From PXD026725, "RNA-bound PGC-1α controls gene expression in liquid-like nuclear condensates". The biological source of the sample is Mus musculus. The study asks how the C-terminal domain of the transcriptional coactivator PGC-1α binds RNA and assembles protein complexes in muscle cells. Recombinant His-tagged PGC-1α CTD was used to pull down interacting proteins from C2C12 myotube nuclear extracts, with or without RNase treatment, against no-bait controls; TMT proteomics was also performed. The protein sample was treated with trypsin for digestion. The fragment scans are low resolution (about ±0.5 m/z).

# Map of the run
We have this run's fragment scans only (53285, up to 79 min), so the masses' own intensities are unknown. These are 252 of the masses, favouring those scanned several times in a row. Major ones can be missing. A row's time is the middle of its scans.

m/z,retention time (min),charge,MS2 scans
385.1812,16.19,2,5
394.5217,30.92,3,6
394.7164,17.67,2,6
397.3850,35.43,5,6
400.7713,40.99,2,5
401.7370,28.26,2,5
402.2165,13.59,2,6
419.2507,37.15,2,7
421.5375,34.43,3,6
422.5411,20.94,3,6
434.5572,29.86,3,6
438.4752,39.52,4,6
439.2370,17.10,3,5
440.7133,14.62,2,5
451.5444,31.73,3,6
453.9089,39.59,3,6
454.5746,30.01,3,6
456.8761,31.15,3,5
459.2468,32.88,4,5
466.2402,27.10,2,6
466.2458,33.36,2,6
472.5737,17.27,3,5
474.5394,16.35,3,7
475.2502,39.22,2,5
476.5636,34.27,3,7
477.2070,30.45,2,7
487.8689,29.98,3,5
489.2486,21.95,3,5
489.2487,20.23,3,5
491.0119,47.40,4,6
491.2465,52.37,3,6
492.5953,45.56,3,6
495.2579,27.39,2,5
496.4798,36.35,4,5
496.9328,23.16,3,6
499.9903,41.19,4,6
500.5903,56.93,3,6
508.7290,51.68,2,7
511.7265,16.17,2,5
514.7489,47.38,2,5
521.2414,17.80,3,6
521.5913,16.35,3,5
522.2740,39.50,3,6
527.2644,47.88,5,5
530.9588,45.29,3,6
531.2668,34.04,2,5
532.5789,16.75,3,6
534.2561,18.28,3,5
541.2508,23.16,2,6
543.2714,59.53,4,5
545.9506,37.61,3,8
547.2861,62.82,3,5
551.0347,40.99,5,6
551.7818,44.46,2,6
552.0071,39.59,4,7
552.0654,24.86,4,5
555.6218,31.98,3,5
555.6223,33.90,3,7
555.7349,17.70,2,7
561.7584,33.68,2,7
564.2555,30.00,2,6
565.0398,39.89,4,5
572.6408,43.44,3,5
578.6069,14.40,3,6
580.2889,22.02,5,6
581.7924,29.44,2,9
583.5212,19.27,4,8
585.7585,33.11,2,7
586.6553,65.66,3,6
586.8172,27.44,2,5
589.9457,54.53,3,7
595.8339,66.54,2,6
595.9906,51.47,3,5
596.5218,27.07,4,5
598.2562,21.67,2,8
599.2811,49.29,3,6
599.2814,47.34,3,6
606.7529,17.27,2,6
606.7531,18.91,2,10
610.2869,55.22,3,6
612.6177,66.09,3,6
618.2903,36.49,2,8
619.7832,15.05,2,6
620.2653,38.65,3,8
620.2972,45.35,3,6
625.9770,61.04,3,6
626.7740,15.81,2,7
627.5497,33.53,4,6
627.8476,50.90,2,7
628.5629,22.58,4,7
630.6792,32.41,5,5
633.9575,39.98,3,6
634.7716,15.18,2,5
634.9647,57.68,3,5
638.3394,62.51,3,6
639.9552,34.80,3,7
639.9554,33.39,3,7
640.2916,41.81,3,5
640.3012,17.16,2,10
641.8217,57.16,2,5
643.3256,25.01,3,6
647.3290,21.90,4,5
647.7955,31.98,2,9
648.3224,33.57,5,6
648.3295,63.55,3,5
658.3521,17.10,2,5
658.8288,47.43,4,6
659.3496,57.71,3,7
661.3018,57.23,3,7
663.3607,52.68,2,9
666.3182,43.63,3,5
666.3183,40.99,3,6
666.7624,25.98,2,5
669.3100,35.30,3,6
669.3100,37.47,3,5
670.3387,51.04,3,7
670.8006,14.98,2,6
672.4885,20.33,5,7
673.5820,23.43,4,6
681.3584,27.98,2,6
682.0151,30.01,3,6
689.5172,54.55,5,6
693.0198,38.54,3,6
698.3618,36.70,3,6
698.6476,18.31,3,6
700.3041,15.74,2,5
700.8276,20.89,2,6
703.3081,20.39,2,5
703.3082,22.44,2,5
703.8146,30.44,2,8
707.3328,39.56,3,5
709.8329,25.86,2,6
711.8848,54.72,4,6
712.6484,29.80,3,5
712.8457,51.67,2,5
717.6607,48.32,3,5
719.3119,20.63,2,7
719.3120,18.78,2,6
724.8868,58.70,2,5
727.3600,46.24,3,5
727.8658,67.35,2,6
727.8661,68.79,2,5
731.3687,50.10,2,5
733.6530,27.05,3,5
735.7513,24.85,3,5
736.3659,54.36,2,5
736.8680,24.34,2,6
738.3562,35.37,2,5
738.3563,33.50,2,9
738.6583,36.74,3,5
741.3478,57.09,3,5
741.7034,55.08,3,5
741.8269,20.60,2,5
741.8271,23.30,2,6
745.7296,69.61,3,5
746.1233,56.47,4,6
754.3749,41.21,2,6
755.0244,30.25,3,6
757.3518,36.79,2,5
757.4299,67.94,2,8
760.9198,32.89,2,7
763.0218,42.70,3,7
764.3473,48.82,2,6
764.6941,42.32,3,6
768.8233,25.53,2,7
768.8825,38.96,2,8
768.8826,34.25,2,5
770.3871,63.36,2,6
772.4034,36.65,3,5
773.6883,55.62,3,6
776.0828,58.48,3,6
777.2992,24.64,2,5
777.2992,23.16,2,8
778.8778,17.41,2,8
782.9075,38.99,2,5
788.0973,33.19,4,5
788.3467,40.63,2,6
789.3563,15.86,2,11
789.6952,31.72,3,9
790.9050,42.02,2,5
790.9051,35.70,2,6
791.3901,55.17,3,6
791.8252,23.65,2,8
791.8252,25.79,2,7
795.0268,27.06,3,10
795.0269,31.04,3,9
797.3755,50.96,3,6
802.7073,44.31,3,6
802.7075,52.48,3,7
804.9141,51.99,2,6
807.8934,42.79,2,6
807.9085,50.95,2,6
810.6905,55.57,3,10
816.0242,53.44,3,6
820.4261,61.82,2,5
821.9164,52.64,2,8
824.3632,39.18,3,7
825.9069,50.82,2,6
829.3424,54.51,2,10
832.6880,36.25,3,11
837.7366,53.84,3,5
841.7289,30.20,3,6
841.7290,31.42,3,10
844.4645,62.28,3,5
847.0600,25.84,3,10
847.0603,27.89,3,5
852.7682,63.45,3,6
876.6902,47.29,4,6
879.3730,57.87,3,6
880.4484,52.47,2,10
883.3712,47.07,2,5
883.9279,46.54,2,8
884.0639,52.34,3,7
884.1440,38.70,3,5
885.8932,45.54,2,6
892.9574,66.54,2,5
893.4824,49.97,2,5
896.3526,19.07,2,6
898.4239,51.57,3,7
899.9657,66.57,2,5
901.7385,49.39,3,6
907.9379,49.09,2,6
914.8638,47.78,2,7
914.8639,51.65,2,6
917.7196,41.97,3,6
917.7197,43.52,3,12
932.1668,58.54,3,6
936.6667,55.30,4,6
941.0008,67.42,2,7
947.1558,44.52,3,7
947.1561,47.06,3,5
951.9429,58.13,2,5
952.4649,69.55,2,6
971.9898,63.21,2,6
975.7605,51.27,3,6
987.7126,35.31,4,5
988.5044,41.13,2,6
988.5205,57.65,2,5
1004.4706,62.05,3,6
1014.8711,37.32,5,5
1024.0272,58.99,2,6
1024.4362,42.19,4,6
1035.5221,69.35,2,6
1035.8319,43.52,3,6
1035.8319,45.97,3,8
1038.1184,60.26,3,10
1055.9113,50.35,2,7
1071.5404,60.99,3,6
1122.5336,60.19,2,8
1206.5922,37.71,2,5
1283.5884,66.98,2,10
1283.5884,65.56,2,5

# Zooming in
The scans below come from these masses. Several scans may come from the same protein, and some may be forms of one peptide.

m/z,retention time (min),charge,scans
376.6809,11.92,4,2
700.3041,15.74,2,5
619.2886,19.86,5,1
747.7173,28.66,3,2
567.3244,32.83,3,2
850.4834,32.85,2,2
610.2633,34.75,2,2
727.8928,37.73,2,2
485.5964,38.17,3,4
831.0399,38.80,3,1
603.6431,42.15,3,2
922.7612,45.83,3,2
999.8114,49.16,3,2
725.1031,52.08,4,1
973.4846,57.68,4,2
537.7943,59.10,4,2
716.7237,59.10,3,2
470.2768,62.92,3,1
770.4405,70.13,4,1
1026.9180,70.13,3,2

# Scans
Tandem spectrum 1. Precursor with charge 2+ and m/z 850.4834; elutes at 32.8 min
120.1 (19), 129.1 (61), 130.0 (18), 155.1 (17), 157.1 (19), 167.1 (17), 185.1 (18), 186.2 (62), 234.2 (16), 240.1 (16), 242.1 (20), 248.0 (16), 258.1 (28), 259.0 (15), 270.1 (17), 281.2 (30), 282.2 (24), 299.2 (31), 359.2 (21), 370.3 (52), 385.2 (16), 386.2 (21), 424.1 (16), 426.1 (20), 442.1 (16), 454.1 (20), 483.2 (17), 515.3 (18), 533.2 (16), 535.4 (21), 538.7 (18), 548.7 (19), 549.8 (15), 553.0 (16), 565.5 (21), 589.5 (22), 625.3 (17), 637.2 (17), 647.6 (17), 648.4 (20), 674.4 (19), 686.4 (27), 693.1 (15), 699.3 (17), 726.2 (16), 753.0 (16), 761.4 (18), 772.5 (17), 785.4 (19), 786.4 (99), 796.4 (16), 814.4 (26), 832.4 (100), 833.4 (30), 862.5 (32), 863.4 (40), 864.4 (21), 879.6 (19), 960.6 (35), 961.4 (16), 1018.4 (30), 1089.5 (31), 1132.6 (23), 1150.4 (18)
Proposed peptide: GKLALQEKPSTGTLEK
ID confidence: 99%
Not ruled out: none in contention
Protein: Glypican-1 (Gpc1, Q9QZF2)
Fragment matches: 129.1 y1-18 | 186.2 b2 | 258.1 y2-18 | 281.2 b3-18 | 299.2 b3 | 370.3 b4 | 648.4 y6 | 832.4 y8 | 833.4 y8 iso1 | 960.6 y9 | 961.4 y9 iso1 | 1089.5 y10

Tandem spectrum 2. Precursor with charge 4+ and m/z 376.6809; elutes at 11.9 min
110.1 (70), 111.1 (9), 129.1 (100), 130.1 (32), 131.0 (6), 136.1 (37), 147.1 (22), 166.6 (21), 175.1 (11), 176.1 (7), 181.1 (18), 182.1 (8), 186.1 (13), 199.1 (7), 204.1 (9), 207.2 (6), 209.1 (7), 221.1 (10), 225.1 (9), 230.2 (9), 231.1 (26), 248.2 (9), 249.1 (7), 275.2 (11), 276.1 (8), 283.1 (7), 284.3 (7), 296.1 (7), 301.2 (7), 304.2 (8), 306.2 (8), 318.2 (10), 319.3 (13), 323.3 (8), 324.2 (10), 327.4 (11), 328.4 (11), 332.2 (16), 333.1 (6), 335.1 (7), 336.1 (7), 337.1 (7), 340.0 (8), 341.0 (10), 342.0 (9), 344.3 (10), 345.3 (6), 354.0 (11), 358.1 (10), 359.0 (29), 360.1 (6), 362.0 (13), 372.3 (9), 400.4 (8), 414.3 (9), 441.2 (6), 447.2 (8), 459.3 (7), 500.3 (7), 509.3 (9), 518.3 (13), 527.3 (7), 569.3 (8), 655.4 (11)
Proposed peptide: DM(+15.99)HSAYKHADGKK
ID confidence: 99%
Not ruled out: none in contention
Protein: U1 small nuclear ribonucleoprotein 70 kDa (Snrnp70, Q62376)
Fragment matches: 110.1 Imm-H | 129.1 y1-18 | 136.1 Imm-Y | 147.1 y1 | 166.6 y3^2 | 275.2 y2 | 332.2 y3 | 447.2 y4 | 509.3 y9^2 | 518.3 y5 | 655.4 y6

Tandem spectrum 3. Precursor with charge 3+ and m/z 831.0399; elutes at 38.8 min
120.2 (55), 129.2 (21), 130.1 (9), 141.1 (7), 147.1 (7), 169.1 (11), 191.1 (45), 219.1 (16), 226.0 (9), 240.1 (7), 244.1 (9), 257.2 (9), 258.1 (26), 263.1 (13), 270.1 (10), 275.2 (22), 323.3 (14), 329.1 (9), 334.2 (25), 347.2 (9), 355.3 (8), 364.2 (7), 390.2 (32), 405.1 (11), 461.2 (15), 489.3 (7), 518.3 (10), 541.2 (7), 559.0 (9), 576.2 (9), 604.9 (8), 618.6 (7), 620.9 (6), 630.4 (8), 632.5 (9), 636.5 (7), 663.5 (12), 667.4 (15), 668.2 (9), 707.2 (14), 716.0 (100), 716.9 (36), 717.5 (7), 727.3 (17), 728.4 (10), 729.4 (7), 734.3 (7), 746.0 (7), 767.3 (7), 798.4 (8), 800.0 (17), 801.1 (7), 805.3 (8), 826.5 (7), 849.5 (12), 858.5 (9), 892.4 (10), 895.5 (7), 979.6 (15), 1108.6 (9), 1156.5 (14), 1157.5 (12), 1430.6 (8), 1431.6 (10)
Proposed peptide: AFDAC(+57.02)NDVPAPPKESSASEGADQK
ID confidence: 99%
Not ruled out: none in contention
Protein: Scaffold attachment factor B1 (Safb, D3YXK2) (or a close relative)
Fragment matches: 120.2 Imm-F | 147.1 y1 | 191.1 a2 | 219.1 b2 | 257.2 y2-18 | 258.1 y2-17 | 275.2 y2 | 334.2 b3 | 390.2 y3 | 405.1 b4 | 461.2 y4 | 518.3 y5 | 618.6 y12^2 | 630.4 y6-17 | 667.4 y13^2 | 716.0 y14^2 | 734.3 y7 | 800.0 y16^2 | 805.3 y8 | 849.5 y17^2 | 892.4 y9 | 1108.6 y11 | 1430.6 y14

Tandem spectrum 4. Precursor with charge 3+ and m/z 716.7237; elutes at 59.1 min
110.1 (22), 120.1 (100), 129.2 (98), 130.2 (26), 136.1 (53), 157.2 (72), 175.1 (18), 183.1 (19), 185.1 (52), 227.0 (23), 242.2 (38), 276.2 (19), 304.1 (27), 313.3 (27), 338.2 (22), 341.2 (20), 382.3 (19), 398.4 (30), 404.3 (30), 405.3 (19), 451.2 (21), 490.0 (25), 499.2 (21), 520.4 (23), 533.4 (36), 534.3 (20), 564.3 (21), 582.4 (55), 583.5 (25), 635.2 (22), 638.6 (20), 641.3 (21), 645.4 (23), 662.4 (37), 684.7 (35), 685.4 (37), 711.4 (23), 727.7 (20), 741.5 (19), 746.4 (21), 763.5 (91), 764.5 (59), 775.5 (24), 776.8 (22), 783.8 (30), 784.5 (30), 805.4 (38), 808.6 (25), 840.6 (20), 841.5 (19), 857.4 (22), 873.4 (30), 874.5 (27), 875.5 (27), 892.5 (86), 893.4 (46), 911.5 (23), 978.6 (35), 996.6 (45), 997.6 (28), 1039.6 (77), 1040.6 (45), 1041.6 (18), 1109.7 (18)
Proposed peptide: ALGVKLPETSLFETEETRK
ID confidence: 99%
Not ruled out: none in contention
Protein: Lysine--tRNA ligase (Kars1, Q99MN1)
Fragment matches: 120.1 Imm-F | 129.2 y1-18 | 157.2 a2 | 185.1 b2 | 242.2 b3 | 313.3 a4 | 341.2 b4 | 382.3 y6^2 | 404.3 y3 | 490.0 b10-18^2 | 520.4 y8^2 | 533.4 y4 | 564.3 b6-18 | 582.4 b6 | 583.5 b6 iso1 | 645.4 y5-17 | 662.4 y5 | 746.4 y6-17 | 763.5 y6 | 783.8 y13^2 | 808.6 b15^2 or b8 | 840.6 y14^2 | 892.5 y7 | 893.4 y7 iso1 | 996.6 b10 | 997.6 b10 iso1 | 1039.6 y8 | 1040.6 y8 iso1 | 1109.7 b11

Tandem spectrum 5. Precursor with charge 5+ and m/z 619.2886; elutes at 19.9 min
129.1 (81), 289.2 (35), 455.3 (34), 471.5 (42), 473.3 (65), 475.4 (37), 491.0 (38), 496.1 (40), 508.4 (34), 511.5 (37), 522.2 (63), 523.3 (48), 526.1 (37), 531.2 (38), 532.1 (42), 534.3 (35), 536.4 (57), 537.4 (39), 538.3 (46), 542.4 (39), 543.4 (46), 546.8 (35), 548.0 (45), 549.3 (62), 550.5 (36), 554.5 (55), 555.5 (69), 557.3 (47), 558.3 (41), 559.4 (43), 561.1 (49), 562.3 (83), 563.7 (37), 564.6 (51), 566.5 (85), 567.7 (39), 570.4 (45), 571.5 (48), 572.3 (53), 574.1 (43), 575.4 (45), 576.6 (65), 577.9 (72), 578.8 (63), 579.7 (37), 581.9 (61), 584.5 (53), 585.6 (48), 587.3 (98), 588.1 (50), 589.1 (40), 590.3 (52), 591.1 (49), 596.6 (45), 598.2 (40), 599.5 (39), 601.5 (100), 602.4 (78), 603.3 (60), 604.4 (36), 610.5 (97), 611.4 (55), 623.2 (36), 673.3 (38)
Proposed peptide: no peptide assigned

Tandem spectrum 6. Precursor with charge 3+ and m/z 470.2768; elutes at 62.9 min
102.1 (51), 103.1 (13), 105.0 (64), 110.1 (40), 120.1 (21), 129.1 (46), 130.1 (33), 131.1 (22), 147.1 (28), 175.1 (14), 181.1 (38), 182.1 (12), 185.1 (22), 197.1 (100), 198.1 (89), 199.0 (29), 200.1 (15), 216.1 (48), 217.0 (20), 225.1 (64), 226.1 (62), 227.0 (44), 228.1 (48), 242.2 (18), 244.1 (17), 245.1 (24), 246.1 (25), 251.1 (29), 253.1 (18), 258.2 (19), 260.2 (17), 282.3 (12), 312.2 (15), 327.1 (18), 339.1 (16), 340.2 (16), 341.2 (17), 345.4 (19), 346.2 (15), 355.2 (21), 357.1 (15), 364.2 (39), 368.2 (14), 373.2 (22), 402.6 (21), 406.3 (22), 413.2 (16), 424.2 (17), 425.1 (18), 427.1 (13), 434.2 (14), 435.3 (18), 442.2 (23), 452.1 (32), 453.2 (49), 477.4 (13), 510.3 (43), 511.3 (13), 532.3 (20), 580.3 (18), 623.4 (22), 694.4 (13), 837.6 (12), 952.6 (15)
Proposed peptide: SQLQDTLIHLIK
ID confidence: 99%
Not ruled out: none in contention
Protein: mRNA-decapping enzyme 1A (Dcp1a, Q91YD3)
Fragment matches: 110.1 Imm-H | 129.1 y1-18 | 147.1 y1 | 216.1 b2 | 242.2 y2-18 | 260.2 y2 | 312.2 b3-17 or y5^2 | 373.2 y3 | 510.3 y4 | 511.3 y4 iso1 | 623.4 y5 | 837.6 y7 | 952.6 y8

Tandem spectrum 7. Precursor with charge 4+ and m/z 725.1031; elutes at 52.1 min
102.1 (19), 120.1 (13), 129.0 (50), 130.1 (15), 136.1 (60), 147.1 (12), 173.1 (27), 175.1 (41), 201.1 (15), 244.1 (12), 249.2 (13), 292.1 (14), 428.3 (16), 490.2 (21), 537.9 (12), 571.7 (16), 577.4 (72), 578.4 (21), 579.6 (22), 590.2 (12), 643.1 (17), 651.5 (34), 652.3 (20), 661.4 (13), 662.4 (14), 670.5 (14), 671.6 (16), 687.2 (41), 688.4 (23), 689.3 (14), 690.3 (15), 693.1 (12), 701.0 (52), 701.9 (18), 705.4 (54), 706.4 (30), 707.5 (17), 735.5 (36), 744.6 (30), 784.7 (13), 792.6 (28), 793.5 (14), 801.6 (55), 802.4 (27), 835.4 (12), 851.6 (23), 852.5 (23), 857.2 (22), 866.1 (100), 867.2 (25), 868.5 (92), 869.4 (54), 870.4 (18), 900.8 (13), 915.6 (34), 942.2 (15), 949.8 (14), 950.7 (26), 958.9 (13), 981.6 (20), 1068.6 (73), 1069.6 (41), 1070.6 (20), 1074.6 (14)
Proposed peptide: KALDYVQDHSSGVSNEVSIYQSSIDR
ID confidence: 99%
Not ruled out: none in contention
Protein: Isoform 2 of Sorbin and SH3 domain-containing protein 2 (Sorbs2, Q3UTJ2-2) (or a close relative)
Fragment matches: 136.1 Imm-Y | 175.1 y1 | 428.3 b4 | 490.2 y4 | 577.4 y5 | 578.4 y5 iso1 | 579.6 b10^2 | 651.5 b12^2 | 662.4 a6 | 690.3 b6 | 701.0 b13^2 | 705.4 y6 | 706.4 y6 iso1 | 735.5 b14-18^2 | 744.6 b14^2 | 792.6 b15-18^2 | 801.6 b15^2 | 866.1 b16^2 | 868.5 y7 | 869.4 y7 iso1 | 915.6 b17^2 | 958.9 b18^2 | 981.6 y8 | 1068.6 y9 | 1069.6 y9 iso1

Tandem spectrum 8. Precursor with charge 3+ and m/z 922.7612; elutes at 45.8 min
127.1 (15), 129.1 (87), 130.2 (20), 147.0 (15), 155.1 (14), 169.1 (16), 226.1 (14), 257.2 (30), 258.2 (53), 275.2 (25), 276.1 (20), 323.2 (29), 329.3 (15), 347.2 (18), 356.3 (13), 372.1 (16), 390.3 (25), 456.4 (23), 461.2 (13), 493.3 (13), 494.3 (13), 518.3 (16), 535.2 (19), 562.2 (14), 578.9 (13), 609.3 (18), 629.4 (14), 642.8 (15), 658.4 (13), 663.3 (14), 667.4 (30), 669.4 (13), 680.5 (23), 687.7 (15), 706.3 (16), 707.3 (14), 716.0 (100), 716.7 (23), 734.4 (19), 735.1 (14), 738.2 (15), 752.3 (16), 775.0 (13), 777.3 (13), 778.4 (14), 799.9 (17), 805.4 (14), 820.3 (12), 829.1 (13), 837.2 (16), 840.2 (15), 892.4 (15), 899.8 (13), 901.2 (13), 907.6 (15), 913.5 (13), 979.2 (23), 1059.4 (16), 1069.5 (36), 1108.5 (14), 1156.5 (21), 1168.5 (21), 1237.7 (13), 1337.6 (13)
Relative to scan 3, this peptide measures about 275.16 Da heavier. Shared peaks include scan 3's y5, y7, y8, y9, y11, y13^2, y14^2 and y16^2. Shifted by that mass: that scan's b2 to 494.3 (b4 here), b3 to 609.3 (b5 here), b4 to 680.5 (b6 here).
Proposed peptide: KFAFDAC(+57.02)NDVPAPPKESSASEGADQK
ID confidence: 99%
Not ruled out: none in contention
Protein: Scaffold attachment factor B1 (Safb, D3YXK2) (or a close relative)
Fragment matches: 129.1 y1-18 | 147.0 y1 | 257.2 y2-18 | 258.2 b2-18 or y2-17 | 275.2 y2 | 329.3 b3-18 | 347.2 b3 | 390.3 y3 | 461.2 y4 | 494.3 b4 | 518.3 y5 | 535.2 b9^2 | 609.3 b5 | 663.3 b6-17 | 667.4 y13^2 | 680.5 b6 | 716.0 y14^2 | 734.4 y7 | 799.9 y16^2 | 805.4 y8 | 892.4 y9 | 1069.5 b9 | 1108.5 y11 | 1168.5 b10

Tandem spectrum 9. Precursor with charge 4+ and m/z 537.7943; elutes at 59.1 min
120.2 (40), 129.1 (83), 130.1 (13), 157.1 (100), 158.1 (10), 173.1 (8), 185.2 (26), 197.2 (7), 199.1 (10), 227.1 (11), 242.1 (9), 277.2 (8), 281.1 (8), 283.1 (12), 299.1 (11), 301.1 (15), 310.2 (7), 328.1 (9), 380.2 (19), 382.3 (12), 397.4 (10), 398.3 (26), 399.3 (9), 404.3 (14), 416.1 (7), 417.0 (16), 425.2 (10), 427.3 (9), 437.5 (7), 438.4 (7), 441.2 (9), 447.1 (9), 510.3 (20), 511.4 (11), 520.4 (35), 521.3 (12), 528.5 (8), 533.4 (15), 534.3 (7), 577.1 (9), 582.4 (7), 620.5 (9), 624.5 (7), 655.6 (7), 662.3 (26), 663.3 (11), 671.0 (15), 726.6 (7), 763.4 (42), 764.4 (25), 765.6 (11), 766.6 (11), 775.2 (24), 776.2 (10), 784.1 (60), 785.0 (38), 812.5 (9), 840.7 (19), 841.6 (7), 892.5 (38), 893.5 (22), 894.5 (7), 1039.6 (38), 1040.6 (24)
Same neutral mass as scan 4, in a different charge state and at about the same time. Recurring here: scan 4's y3, y6, y6^2, y7, y8, y8^2, y13^2 and y14^2.
Proposed peptide: ALGVKLPETSLFETEETRK
ID confidence: 99%
Not ruled out: none in contention
Protein: Lysine--tRNA ligase (Kars1, Q99MN1)
Fragment matches: 120.2 Imm-F | 129.1 y1-18 | 157.1 a2 | 185.2 b2 | 242.1 b3 | 382.3 y6^2 | 404.3 y3 | 520.4 y8^2 | 577.1 y9^2 | 582.4 b6 | 655.6 y17^3 | 671.0 y11^2 | 726.6 y12-18^2 | 763.4 y6 | 764.4 y6 iso1 | 784.1 y13^2 | 840.7 y14^2 | 892.5 y7 | 893.5 y7 iso1 | 1039.6 y8 | 1040.6 y8 iso1

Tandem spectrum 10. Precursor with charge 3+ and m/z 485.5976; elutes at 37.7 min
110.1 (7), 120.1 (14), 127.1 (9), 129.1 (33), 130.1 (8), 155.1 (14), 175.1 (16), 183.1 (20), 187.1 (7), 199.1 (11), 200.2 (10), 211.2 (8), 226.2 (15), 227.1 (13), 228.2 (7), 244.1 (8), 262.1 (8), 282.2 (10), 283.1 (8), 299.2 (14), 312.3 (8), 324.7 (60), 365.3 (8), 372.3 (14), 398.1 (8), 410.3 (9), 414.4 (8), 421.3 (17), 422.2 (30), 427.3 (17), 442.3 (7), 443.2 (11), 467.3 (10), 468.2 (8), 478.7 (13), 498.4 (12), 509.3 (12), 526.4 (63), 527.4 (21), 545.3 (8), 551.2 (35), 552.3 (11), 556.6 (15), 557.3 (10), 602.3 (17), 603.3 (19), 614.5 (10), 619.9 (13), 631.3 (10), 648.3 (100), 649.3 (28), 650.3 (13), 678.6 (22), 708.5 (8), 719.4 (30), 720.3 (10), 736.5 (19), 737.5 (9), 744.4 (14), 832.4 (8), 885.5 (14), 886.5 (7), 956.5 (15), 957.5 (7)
Proposed peptide: KVAQVPLAPEC(+57.02)SR
ID confidence: 99%
Not ruled out: none in contention
Protein: Glypican-1 (Gpc1, Q9QZF2)
Fragment matches: 175.1 y1 | 228.2 b2 | 244.1 y2-18 | 262.1 y2 | 282.2 b3-17 | 299.2 b3 | 312.3 b6^2 | 324.7 y5^2 | 410.3 b4-17 | 422.2 y3 | 427.3 b4 | 498.4 a5 | 509.3 b5-17 | 526.4 b5 | 527.4 b5 iso1 | 551.2 y4 | 552.3 y4 iso1 | 614.5 y11^2 | 631.3 y5-17 | 648.3 y5 | 649.3 y5 iso1 | 708.5 a7 | 719.4 y6 | 720.3 y6 iso1 | 736.5 b7 | 737.5 b7 iso1 | 832.4 y7

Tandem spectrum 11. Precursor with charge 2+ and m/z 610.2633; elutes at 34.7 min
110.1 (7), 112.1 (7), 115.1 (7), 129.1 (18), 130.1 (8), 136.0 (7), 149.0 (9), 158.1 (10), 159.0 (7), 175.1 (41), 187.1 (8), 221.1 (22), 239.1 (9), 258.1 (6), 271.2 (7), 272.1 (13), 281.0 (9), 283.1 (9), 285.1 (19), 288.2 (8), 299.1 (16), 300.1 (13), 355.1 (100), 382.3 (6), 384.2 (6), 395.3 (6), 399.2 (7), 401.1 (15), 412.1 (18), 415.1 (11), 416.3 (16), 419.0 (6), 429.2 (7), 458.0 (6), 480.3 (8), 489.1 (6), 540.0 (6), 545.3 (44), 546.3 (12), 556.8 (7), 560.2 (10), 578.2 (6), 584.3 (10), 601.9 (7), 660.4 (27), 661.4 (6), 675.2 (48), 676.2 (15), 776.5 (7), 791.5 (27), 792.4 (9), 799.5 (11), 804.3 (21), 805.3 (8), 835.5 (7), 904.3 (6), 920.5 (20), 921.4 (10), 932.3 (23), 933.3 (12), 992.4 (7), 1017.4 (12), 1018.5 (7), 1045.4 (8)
Proposed peptide: QEGTEEQEGGR
ID confidence: 99%
Not ruled out: none in contention
Protein: Tyrosine-protein phosphatase non-receptor type 21 (Ptpn21, Q62136)
Fragment matches: 158.1 y1-17 | 175.1 y1 | 258.1 b2 | 271.2 y3-18 | 272.1 y3-17 | 399.2 b4-17 | 416.3 b4 | 545.3 b5 | 675.2 y6 | 676.2 y6 iso1 | 804.3 y7 | 805.3 y7 iso1 | 1017.4 a10 | 1045.4 b10

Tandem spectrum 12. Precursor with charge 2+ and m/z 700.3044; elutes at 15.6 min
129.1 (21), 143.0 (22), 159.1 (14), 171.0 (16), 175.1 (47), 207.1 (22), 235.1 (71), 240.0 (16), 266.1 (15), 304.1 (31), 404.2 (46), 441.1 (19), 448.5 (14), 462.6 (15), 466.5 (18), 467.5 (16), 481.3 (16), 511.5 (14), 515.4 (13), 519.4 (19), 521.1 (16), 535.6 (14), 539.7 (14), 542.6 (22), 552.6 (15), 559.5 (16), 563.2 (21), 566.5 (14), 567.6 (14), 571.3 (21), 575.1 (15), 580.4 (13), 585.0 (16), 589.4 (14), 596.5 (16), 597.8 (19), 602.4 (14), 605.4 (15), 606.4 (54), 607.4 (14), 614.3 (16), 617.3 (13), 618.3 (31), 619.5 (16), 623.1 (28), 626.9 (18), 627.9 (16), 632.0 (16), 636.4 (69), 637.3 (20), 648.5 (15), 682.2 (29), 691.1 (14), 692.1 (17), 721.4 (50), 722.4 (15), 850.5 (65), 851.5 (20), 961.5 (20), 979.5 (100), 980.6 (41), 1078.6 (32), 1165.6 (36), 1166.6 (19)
Proposed peptide: M(+15.99)SSVEEDSDTKR
ID confidence: 99%
Not ruled out: none in contention
Protein: Scaffold attachment factor B1 (Safb, D3YXK2)
Fragment matches: 175.1 y1 | 207.1 a2 | 235.1 b2 | 304.1 b3-18 | 404.2 y3 | 519.4 y4 | 606.4 y5 | 607.4 y5 iso1 | 626.9 y11^2 | 721.4 y6 | 722.4 y6 iso1 | 850.5 y7 | 851.5 y7 iso1 | 979.5 y8 | 980.6 y8 iso1 | 1078.6 y9 | 1165.6 y10 | 1166.6 y10 iso1

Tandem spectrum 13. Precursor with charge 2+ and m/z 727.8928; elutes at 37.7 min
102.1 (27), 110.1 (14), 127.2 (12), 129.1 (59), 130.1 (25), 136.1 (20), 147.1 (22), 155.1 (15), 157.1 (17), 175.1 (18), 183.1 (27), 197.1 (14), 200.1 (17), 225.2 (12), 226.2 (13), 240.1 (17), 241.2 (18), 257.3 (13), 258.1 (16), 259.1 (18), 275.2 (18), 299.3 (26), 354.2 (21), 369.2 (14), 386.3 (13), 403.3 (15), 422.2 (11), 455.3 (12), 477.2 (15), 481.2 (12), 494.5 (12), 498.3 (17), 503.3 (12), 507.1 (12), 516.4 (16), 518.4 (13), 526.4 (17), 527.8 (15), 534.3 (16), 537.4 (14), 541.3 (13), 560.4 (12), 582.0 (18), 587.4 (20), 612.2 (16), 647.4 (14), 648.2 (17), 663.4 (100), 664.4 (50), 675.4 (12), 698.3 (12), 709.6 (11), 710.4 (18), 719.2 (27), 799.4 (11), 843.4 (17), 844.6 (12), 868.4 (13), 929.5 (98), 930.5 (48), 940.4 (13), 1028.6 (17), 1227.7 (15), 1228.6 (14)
The same neutral mass as scan 10, in a different charge state and at about the same time. The peaks in common include scan 10's b3, b5, y1, y3 and y5.
Proposed peptide: KVAQVPLAPEC(+57.02)SR
ID confidence: 99%
Not ruled out: none in contention
Protein: Glypican-1 (Gpc1, Q9QZF2)
Fragment matches: 157.1 y1-18 | 175.1 y1 | 200.1 a2 | 299.3 b3 | 422.2 y3 | 498.3 a5 | 526.4 b5 | 534.3 y4-17 | 648.2 y5 | 929.5 y8 | 930.5 y8 iso1 | 1028.6 y9 | 1227.7 y11 | 1228.6 y11 iso1

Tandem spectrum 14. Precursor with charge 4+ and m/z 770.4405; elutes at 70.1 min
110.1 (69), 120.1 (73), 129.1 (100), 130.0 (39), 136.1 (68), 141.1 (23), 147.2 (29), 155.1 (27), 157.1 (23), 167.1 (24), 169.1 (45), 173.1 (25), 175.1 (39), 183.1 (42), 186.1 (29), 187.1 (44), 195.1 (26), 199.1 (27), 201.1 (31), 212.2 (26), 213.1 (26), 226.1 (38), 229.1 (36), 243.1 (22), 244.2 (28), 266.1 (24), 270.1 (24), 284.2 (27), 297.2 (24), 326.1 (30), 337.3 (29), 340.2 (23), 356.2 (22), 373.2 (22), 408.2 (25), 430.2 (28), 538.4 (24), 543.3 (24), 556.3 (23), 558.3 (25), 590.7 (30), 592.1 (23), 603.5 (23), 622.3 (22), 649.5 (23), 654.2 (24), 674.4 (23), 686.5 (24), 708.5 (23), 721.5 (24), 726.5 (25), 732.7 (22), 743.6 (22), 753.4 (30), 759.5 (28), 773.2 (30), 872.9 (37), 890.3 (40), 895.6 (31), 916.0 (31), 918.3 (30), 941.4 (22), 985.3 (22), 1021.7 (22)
Proposed peptide: VGKAVTPPMPLLTPATPGGLPPAAAVAAAAATAK
ID confidence: 90%
Not ruled out: none in contention
Protein: Poly(U)-binding-splicing factor PUF60 (Puf60, Q3UEB3)
Fragment matches: 129.1 a2 or y1-18 | 147.2 y1 | 157.1 b2 | 356.2 b4 | 373.2 y4-17 | 538.4 b6-18 | 556.3 b6 | 603.5 y7 | 674.4 y8 | 773.2 y9

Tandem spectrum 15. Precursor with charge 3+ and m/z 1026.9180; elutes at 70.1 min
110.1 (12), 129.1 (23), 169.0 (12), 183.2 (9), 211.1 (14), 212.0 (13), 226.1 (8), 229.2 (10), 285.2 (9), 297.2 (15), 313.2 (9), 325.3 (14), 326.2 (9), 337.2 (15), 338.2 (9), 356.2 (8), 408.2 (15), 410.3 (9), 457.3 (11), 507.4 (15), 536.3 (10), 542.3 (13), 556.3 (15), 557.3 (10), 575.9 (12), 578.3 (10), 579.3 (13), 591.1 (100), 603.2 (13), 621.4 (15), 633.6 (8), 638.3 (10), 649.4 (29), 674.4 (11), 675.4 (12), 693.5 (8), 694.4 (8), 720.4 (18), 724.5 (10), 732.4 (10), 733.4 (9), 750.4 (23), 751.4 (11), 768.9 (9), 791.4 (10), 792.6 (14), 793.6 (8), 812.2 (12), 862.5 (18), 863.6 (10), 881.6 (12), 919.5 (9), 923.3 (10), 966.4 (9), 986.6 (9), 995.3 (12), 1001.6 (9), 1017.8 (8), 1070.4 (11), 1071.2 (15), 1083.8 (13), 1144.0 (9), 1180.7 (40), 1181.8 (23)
The same neutral mass as scan 14, in a different charge state and at about the same time. Shared peaks include scan 14's b4, b6, y7 and y8.
Proposed peptide: VGKAVTPPMPLLTPATPGGLPPAAAVAAAAATAK
ID confidence: 90%
Not ruled out: none in contention
Protein: Poly(U)-binding-splicing factor PUF60 (Puf60, Q3UEB3)
Fragment matches: 129.1 a2 or y1-18 | 285.2 b3 | 356.2 b4 | 556.3 b6 | 591.1 y14^2 | 603.2 y7 | 674.4 y8 | 732.4 b8-18 | 750.4 b8 | 751.4 b8 iso1 | 881.6 b9 | 986.6 y12 | 1083.8 y13 | 1180.7 y14 | 1181.8 y14 iso1

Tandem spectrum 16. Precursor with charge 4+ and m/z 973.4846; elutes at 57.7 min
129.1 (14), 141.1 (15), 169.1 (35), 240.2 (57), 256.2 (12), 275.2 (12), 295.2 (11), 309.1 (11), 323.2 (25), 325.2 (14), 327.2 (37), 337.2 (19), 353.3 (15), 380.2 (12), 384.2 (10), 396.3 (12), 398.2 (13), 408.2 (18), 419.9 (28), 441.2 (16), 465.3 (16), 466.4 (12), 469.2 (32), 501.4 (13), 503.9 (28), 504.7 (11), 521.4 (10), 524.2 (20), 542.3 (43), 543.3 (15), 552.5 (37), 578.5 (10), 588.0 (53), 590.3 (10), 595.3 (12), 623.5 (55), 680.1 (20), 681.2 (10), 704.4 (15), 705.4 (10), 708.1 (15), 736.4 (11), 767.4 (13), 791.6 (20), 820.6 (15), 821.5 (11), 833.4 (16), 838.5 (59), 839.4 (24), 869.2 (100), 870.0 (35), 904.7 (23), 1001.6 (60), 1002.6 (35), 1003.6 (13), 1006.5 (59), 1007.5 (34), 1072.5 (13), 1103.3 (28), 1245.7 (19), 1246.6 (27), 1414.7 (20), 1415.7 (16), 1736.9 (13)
Proposed peptide: SPAASGAPQAPAPAALLAGSPGGDAAPGPAPASSAPAGGEDAEKK
ID confidence: 90%
Not ruled out: none in contention
Fragment matches: 129.1 y1-18 | 256.2 b3 | 275.2 y2 | 327.2 b4 | 384.2 b9^2 | 396.3 b5-18 | 419.9 b10^2 | 501.4 y10^2 | 503.9 b12^2 | 524.2 b7-18 | 542.3 b7 | 543.3 b7 iso1 | 552.5 b13^2 | 588.0 b14^2 | 590.3 y5 | 623.5 b15^2 | 680.1 b16^2 | 708.1 y15^2 | 767.4 b9 | 833.4 y8 | 838.5 b10 | 839.4 b10 iso1 | 869.2 y19^2 | 904.7 y20^2 | 1001.6 y10 | 1002.6 y10 iso1 | 1006.5 b12 | 1007.5 b12 iso1 | 1072.5 y11 | 1103.3 y25^2 | 1245.7 b15 | 1246.6 y13 | 1414.7 y15 | 1415.7 y15 iso1 | 1736.9 y19

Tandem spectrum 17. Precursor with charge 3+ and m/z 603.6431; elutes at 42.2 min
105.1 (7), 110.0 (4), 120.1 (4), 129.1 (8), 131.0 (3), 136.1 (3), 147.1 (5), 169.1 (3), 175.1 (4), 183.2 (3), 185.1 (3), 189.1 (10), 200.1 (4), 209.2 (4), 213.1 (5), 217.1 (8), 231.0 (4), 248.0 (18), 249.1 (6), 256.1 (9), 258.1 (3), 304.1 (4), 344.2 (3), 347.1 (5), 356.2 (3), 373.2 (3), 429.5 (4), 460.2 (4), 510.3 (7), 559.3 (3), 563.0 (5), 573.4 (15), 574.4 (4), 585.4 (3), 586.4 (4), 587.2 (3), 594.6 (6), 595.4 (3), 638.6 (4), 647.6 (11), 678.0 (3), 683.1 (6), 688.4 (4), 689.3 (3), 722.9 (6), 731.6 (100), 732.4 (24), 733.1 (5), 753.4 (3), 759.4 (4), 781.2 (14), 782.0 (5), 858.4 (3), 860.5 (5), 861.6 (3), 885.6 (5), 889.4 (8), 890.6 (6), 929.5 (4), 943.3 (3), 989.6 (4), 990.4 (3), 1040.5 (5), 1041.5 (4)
Proposed peptide: SC(+57.02)VPAPRPSAPDLSPTR with an M+1 precursor
ID confidence: 99%
Not ruled out: none in contention
Protein: Isoform 2 of Sorbin and SH3 domain-containing protein 2 (Sorbs2, Q3UTJ2-2) (or a close relative)
Fragment matches: 175.1 y1 | 248.0 b2 | 347.1 b3 | 373.2 y3 | 460.2 y4 | 573.4 y5 | 574.4 y5 iso1 | 647.6 y12^2 | 683.1 y13^2 | 688.4 y6 | 731.6 y14^2 | 781.2 y15^2 | 1040.5 y10 | 1041.5 y10 iso1

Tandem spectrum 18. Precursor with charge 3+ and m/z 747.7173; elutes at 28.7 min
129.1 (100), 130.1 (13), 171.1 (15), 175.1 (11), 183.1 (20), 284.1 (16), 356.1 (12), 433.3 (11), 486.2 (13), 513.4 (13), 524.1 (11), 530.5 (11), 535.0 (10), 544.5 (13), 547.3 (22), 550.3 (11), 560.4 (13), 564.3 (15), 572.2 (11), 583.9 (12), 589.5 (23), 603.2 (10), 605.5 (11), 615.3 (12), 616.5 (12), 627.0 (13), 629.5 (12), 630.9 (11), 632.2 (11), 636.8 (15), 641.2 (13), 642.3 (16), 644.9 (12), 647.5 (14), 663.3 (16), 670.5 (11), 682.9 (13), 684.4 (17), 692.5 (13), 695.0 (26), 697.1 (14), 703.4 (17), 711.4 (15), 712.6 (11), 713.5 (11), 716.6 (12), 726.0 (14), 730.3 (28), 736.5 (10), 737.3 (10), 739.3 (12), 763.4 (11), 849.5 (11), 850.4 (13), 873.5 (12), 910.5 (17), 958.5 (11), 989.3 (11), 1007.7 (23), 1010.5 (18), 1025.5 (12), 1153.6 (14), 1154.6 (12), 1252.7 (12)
Proposed peptide: unidentified

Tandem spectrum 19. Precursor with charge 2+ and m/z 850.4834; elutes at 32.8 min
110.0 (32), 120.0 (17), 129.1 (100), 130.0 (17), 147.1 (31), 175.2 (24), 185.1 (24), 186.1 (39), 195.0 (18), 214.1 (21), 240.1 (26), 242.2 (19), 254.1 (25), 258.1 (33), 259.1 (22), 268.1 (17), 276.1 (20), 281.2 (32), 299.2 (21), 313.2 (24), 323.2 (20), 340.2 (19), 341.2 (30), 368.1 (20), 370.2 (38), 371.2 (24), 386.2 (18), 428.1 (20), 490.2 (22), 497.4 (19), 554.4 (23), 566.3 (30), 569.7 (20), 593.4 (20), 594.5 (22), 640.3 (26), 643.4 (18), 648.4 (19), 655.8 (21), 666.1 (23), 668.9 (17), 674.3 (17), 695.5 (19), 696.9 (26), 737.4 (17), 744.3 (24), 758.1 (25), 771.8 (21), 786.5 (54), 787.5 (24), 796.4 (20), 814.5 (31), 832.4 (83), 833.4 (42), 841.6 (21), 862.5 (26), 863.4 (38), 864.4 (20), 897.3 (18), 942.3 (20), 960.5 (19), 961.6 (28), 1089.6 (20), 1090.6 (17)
Same precursor as scan 1 and at about the same time. The peaks in common include that scan's b2, b3, b4, y6, y8, y9 and y10.
Proposed peptide: GKLALQEKPSTGTLEK
ID confidence: 99%
Not ruled out: none in contention
Protein: Glypican-1 (Gpc1, Q9QZF2)
Fragment matches: 129.1 y1-18 | 147.1 y1 | 186.1 b2 | 276.1 y2 | 281.2 b3-18 | 299.2 b3 | 370.2 b4 | 490.2 y4 | 593.4 b6-18 | 594.5 b6-17 | 648.4 y6 | 666.1 y12^2 | 758.1 y14^2 | 832.4 y8 | 833.4 y8 iso1 | 841.6 precursor-18^2 | 960.5 y9 | 1089.6 y10 | 1090.6 y10 iso1

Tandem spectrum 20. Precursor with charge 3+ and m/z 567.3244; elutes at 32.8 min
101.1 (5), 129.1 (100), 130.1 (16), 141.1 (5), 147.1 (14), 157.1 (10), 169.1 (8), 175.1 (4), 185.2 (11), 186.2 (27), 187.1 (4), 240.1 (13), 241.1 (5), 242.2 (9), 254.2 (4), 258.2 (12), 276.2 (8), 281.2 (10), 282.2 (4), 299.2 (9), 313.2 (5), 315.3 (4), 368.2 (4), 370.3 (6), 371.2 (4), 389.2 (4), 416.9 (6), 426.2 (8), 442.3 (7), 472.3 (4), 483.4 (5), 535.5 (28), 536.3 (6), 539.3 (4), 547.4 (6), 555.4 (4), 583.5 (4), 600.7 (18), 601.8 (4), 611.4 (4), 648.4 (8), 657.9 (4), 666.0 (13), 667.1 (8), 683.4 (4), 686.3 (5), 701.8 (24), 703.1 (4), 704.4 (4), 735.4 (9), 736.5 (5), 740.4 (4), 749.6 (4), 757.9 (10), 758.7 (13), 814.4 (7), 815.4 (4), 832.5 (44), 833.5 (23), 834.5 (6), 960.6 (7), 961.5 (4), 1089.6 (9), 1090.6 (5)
Same neutral mass as scan 1, in a different charge state and at about the same time. Shared peaks include scan 1's b2, b3, b4, y6, y8, y9 and y10.
Proposed peptide: GKLALQEKPSTGTLEK
ID confidence: 99%
Not ruled out: none in contention
Protein: Glypican-1 (Gpc1, Q9QZF2)
Fragment matches: 129.1 y1-18 | 147.1 y1 | 169.1 b2-17 | 186.2 b2 | 242.2 b5^2 | 258.2 y2-18 | 276.2 y2 | 281.2 b3-18 | 299.2 b3 | 368.2 y7^2 | 370.3 b4 | 416.9 y8^2 | 426.2 b8-17^2 or b8-18^2 | 483.4 b5 | 547.4 y5 | 611.4 b6 | 648.4 y6 | 666.0 y12^2 | 701.8 y13^2 | 735.4 y7 | 736.5 y7 iso1 | 740.4 b7 | 757.9 y14^2 | 814.4 y8-18 | 832.5 y8 | 833.5 y8 iso1 | 960.6 y9 | 961.5 y9 iso1 | 1089.6 y10 | 1090.6 y10 iso1

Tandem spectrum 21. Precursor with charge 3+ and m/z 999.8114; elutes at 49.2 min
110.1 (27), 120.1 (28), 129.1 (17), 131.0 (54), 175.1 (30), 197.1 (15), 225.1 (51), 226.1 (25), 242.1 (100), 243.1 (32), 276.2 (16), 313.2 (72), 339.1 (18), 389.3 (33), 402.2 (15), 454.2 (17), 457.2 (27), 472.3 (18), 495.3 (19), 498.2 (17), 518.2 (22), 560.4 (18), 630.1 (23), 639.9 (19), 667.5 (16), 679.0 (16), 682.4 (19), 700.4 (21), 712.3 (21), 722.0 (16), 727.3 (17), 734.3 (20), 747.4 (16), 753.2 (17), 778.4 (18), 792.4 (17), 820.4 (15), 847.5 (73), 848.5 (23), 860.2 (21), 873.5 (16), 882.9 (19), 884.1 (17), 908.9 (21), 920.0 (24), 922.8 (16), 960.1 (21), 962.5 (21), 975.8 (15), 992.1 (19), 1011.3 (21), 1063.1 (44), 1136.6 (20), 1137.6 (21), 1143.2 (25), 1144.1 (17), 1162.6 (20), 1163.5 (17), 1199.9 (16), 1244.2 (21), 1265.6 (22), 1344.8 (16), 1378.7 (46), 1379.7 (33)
Proposed peptide: LQAAESLC(+57.02)SAQHSHVIESSDLSEETIR
ID confidence: 99%
Not ruled out: none in contention
Protein: CAP-Gly domain-containing linker protein 2 (Clip2, Q9Z0H8)
Fragment matches: 110.1 Imm-H | 175.1 y1 | 225.1 b2-17 | 242.1 b2 | 313.2 b3 | 389.3 y3 | 495.3 b5-18 | 518.2 y4 | 734.3 y6 | 847.5 y7 | 848.5 y7 iso1 | 873.5 b8 | 920.0 y16^2 | 962.5 y8 | 1063.1 y19^2 | 1136.6 y10 | 1143.2 y20^2 | 1199.9 y21^2 | 1265.6 y11 | 1378.7 y12 | 1379.7 y12 iso1

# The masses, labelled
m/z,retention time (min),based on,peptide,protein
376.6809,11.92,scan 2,DM(+15.99)HSAYKHADGKK,Snrnp70
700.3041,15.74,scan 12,M(+15.99)SSVEEDSDTKR,Safb
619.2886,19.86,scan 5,unknown,-
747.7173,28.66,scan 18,unknown,-
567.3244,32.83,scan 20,GKLALQEKPSTGTLEK,Gpc1
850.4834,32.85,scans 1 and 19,GKLALQEKPSTGTLEK,Gpc1
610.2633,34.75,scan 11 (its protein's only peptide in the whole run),QEGTEEQEGGR,Ptpn21 (rests on one peptide)
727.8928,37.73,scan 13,KVAQVPLAPEC(+57.02)SR,Gpc1
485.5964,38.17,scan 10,KVAQVPLAPEC(+57.02)SR,Gpc1
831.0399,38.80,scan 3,AFDAC(+57.02)NDVPAPPKESSASEGADQK,Safb (or a close relative)
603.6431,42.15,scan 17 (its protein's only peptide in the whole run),SC(+57.02)VPAPRPSAPDLSPTR with an M+1 precursor,Sorbs2 (or a close relative) (rests on one peptide)
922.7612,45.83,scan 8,KFAFDAC(+57.02)NDVPAPPKESSASEGADQK,Safb (or a close relative)
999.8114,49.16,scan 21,LQAAESLC(+57.02)SAQHSHVIESSDLSEETIR,Clip2
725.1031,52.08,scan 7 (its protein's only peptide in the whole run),KALDYVQDHSSGVSNEVSIYQSSIDR,Sorbs2 (or a close relative) (rests on one peptide)
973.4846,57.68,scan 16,SPAASGAPQAPAPAALLAGSPGGDAAPGPAPASSAPAGGEDAEKK,-
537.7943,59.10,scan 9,ALGVKLPETSLFETEETRK,Kars1
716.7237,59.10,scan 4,ALGVKLPETSLFETEETRK,Kars1
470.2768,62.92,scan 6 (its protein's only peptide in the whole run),SQLQDTLIHLIK,Dcp1a (rests on one peptide)
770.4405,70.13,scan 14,VGKAVTPPMPLLTPATPGGLPPAAAVAAAAATAK,Puf60
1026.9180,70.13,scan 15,VGKAVTPPMPLLTPATPGGLPPAAAVAAAAATAK,Puf60

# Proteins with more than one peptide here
- Scans 1, 10, 13, 19 and 20: 2 peptides of Glypican-1 (Gpc1, Q9QZF2). These scans cover residues 235-247 and 361-376 of its 557 residues.
- Scans 3, 8 and 12: 3 peptides of Scaffold attachment factor B1 (Safb, D3YXK2). These scans cover residues 378-415 of its 937 residues. 2 of the peptides could also come from a close relative.
- Scans 7 and 17: 2 peptides of Isoform 2 of Sorbin and SH3 domain-containing protein 2 (Sorbs2, Q3UTJ2-2). These scans cover residues 360-376 and 408-433 of its 1295 residues. Each could also come from a close relative.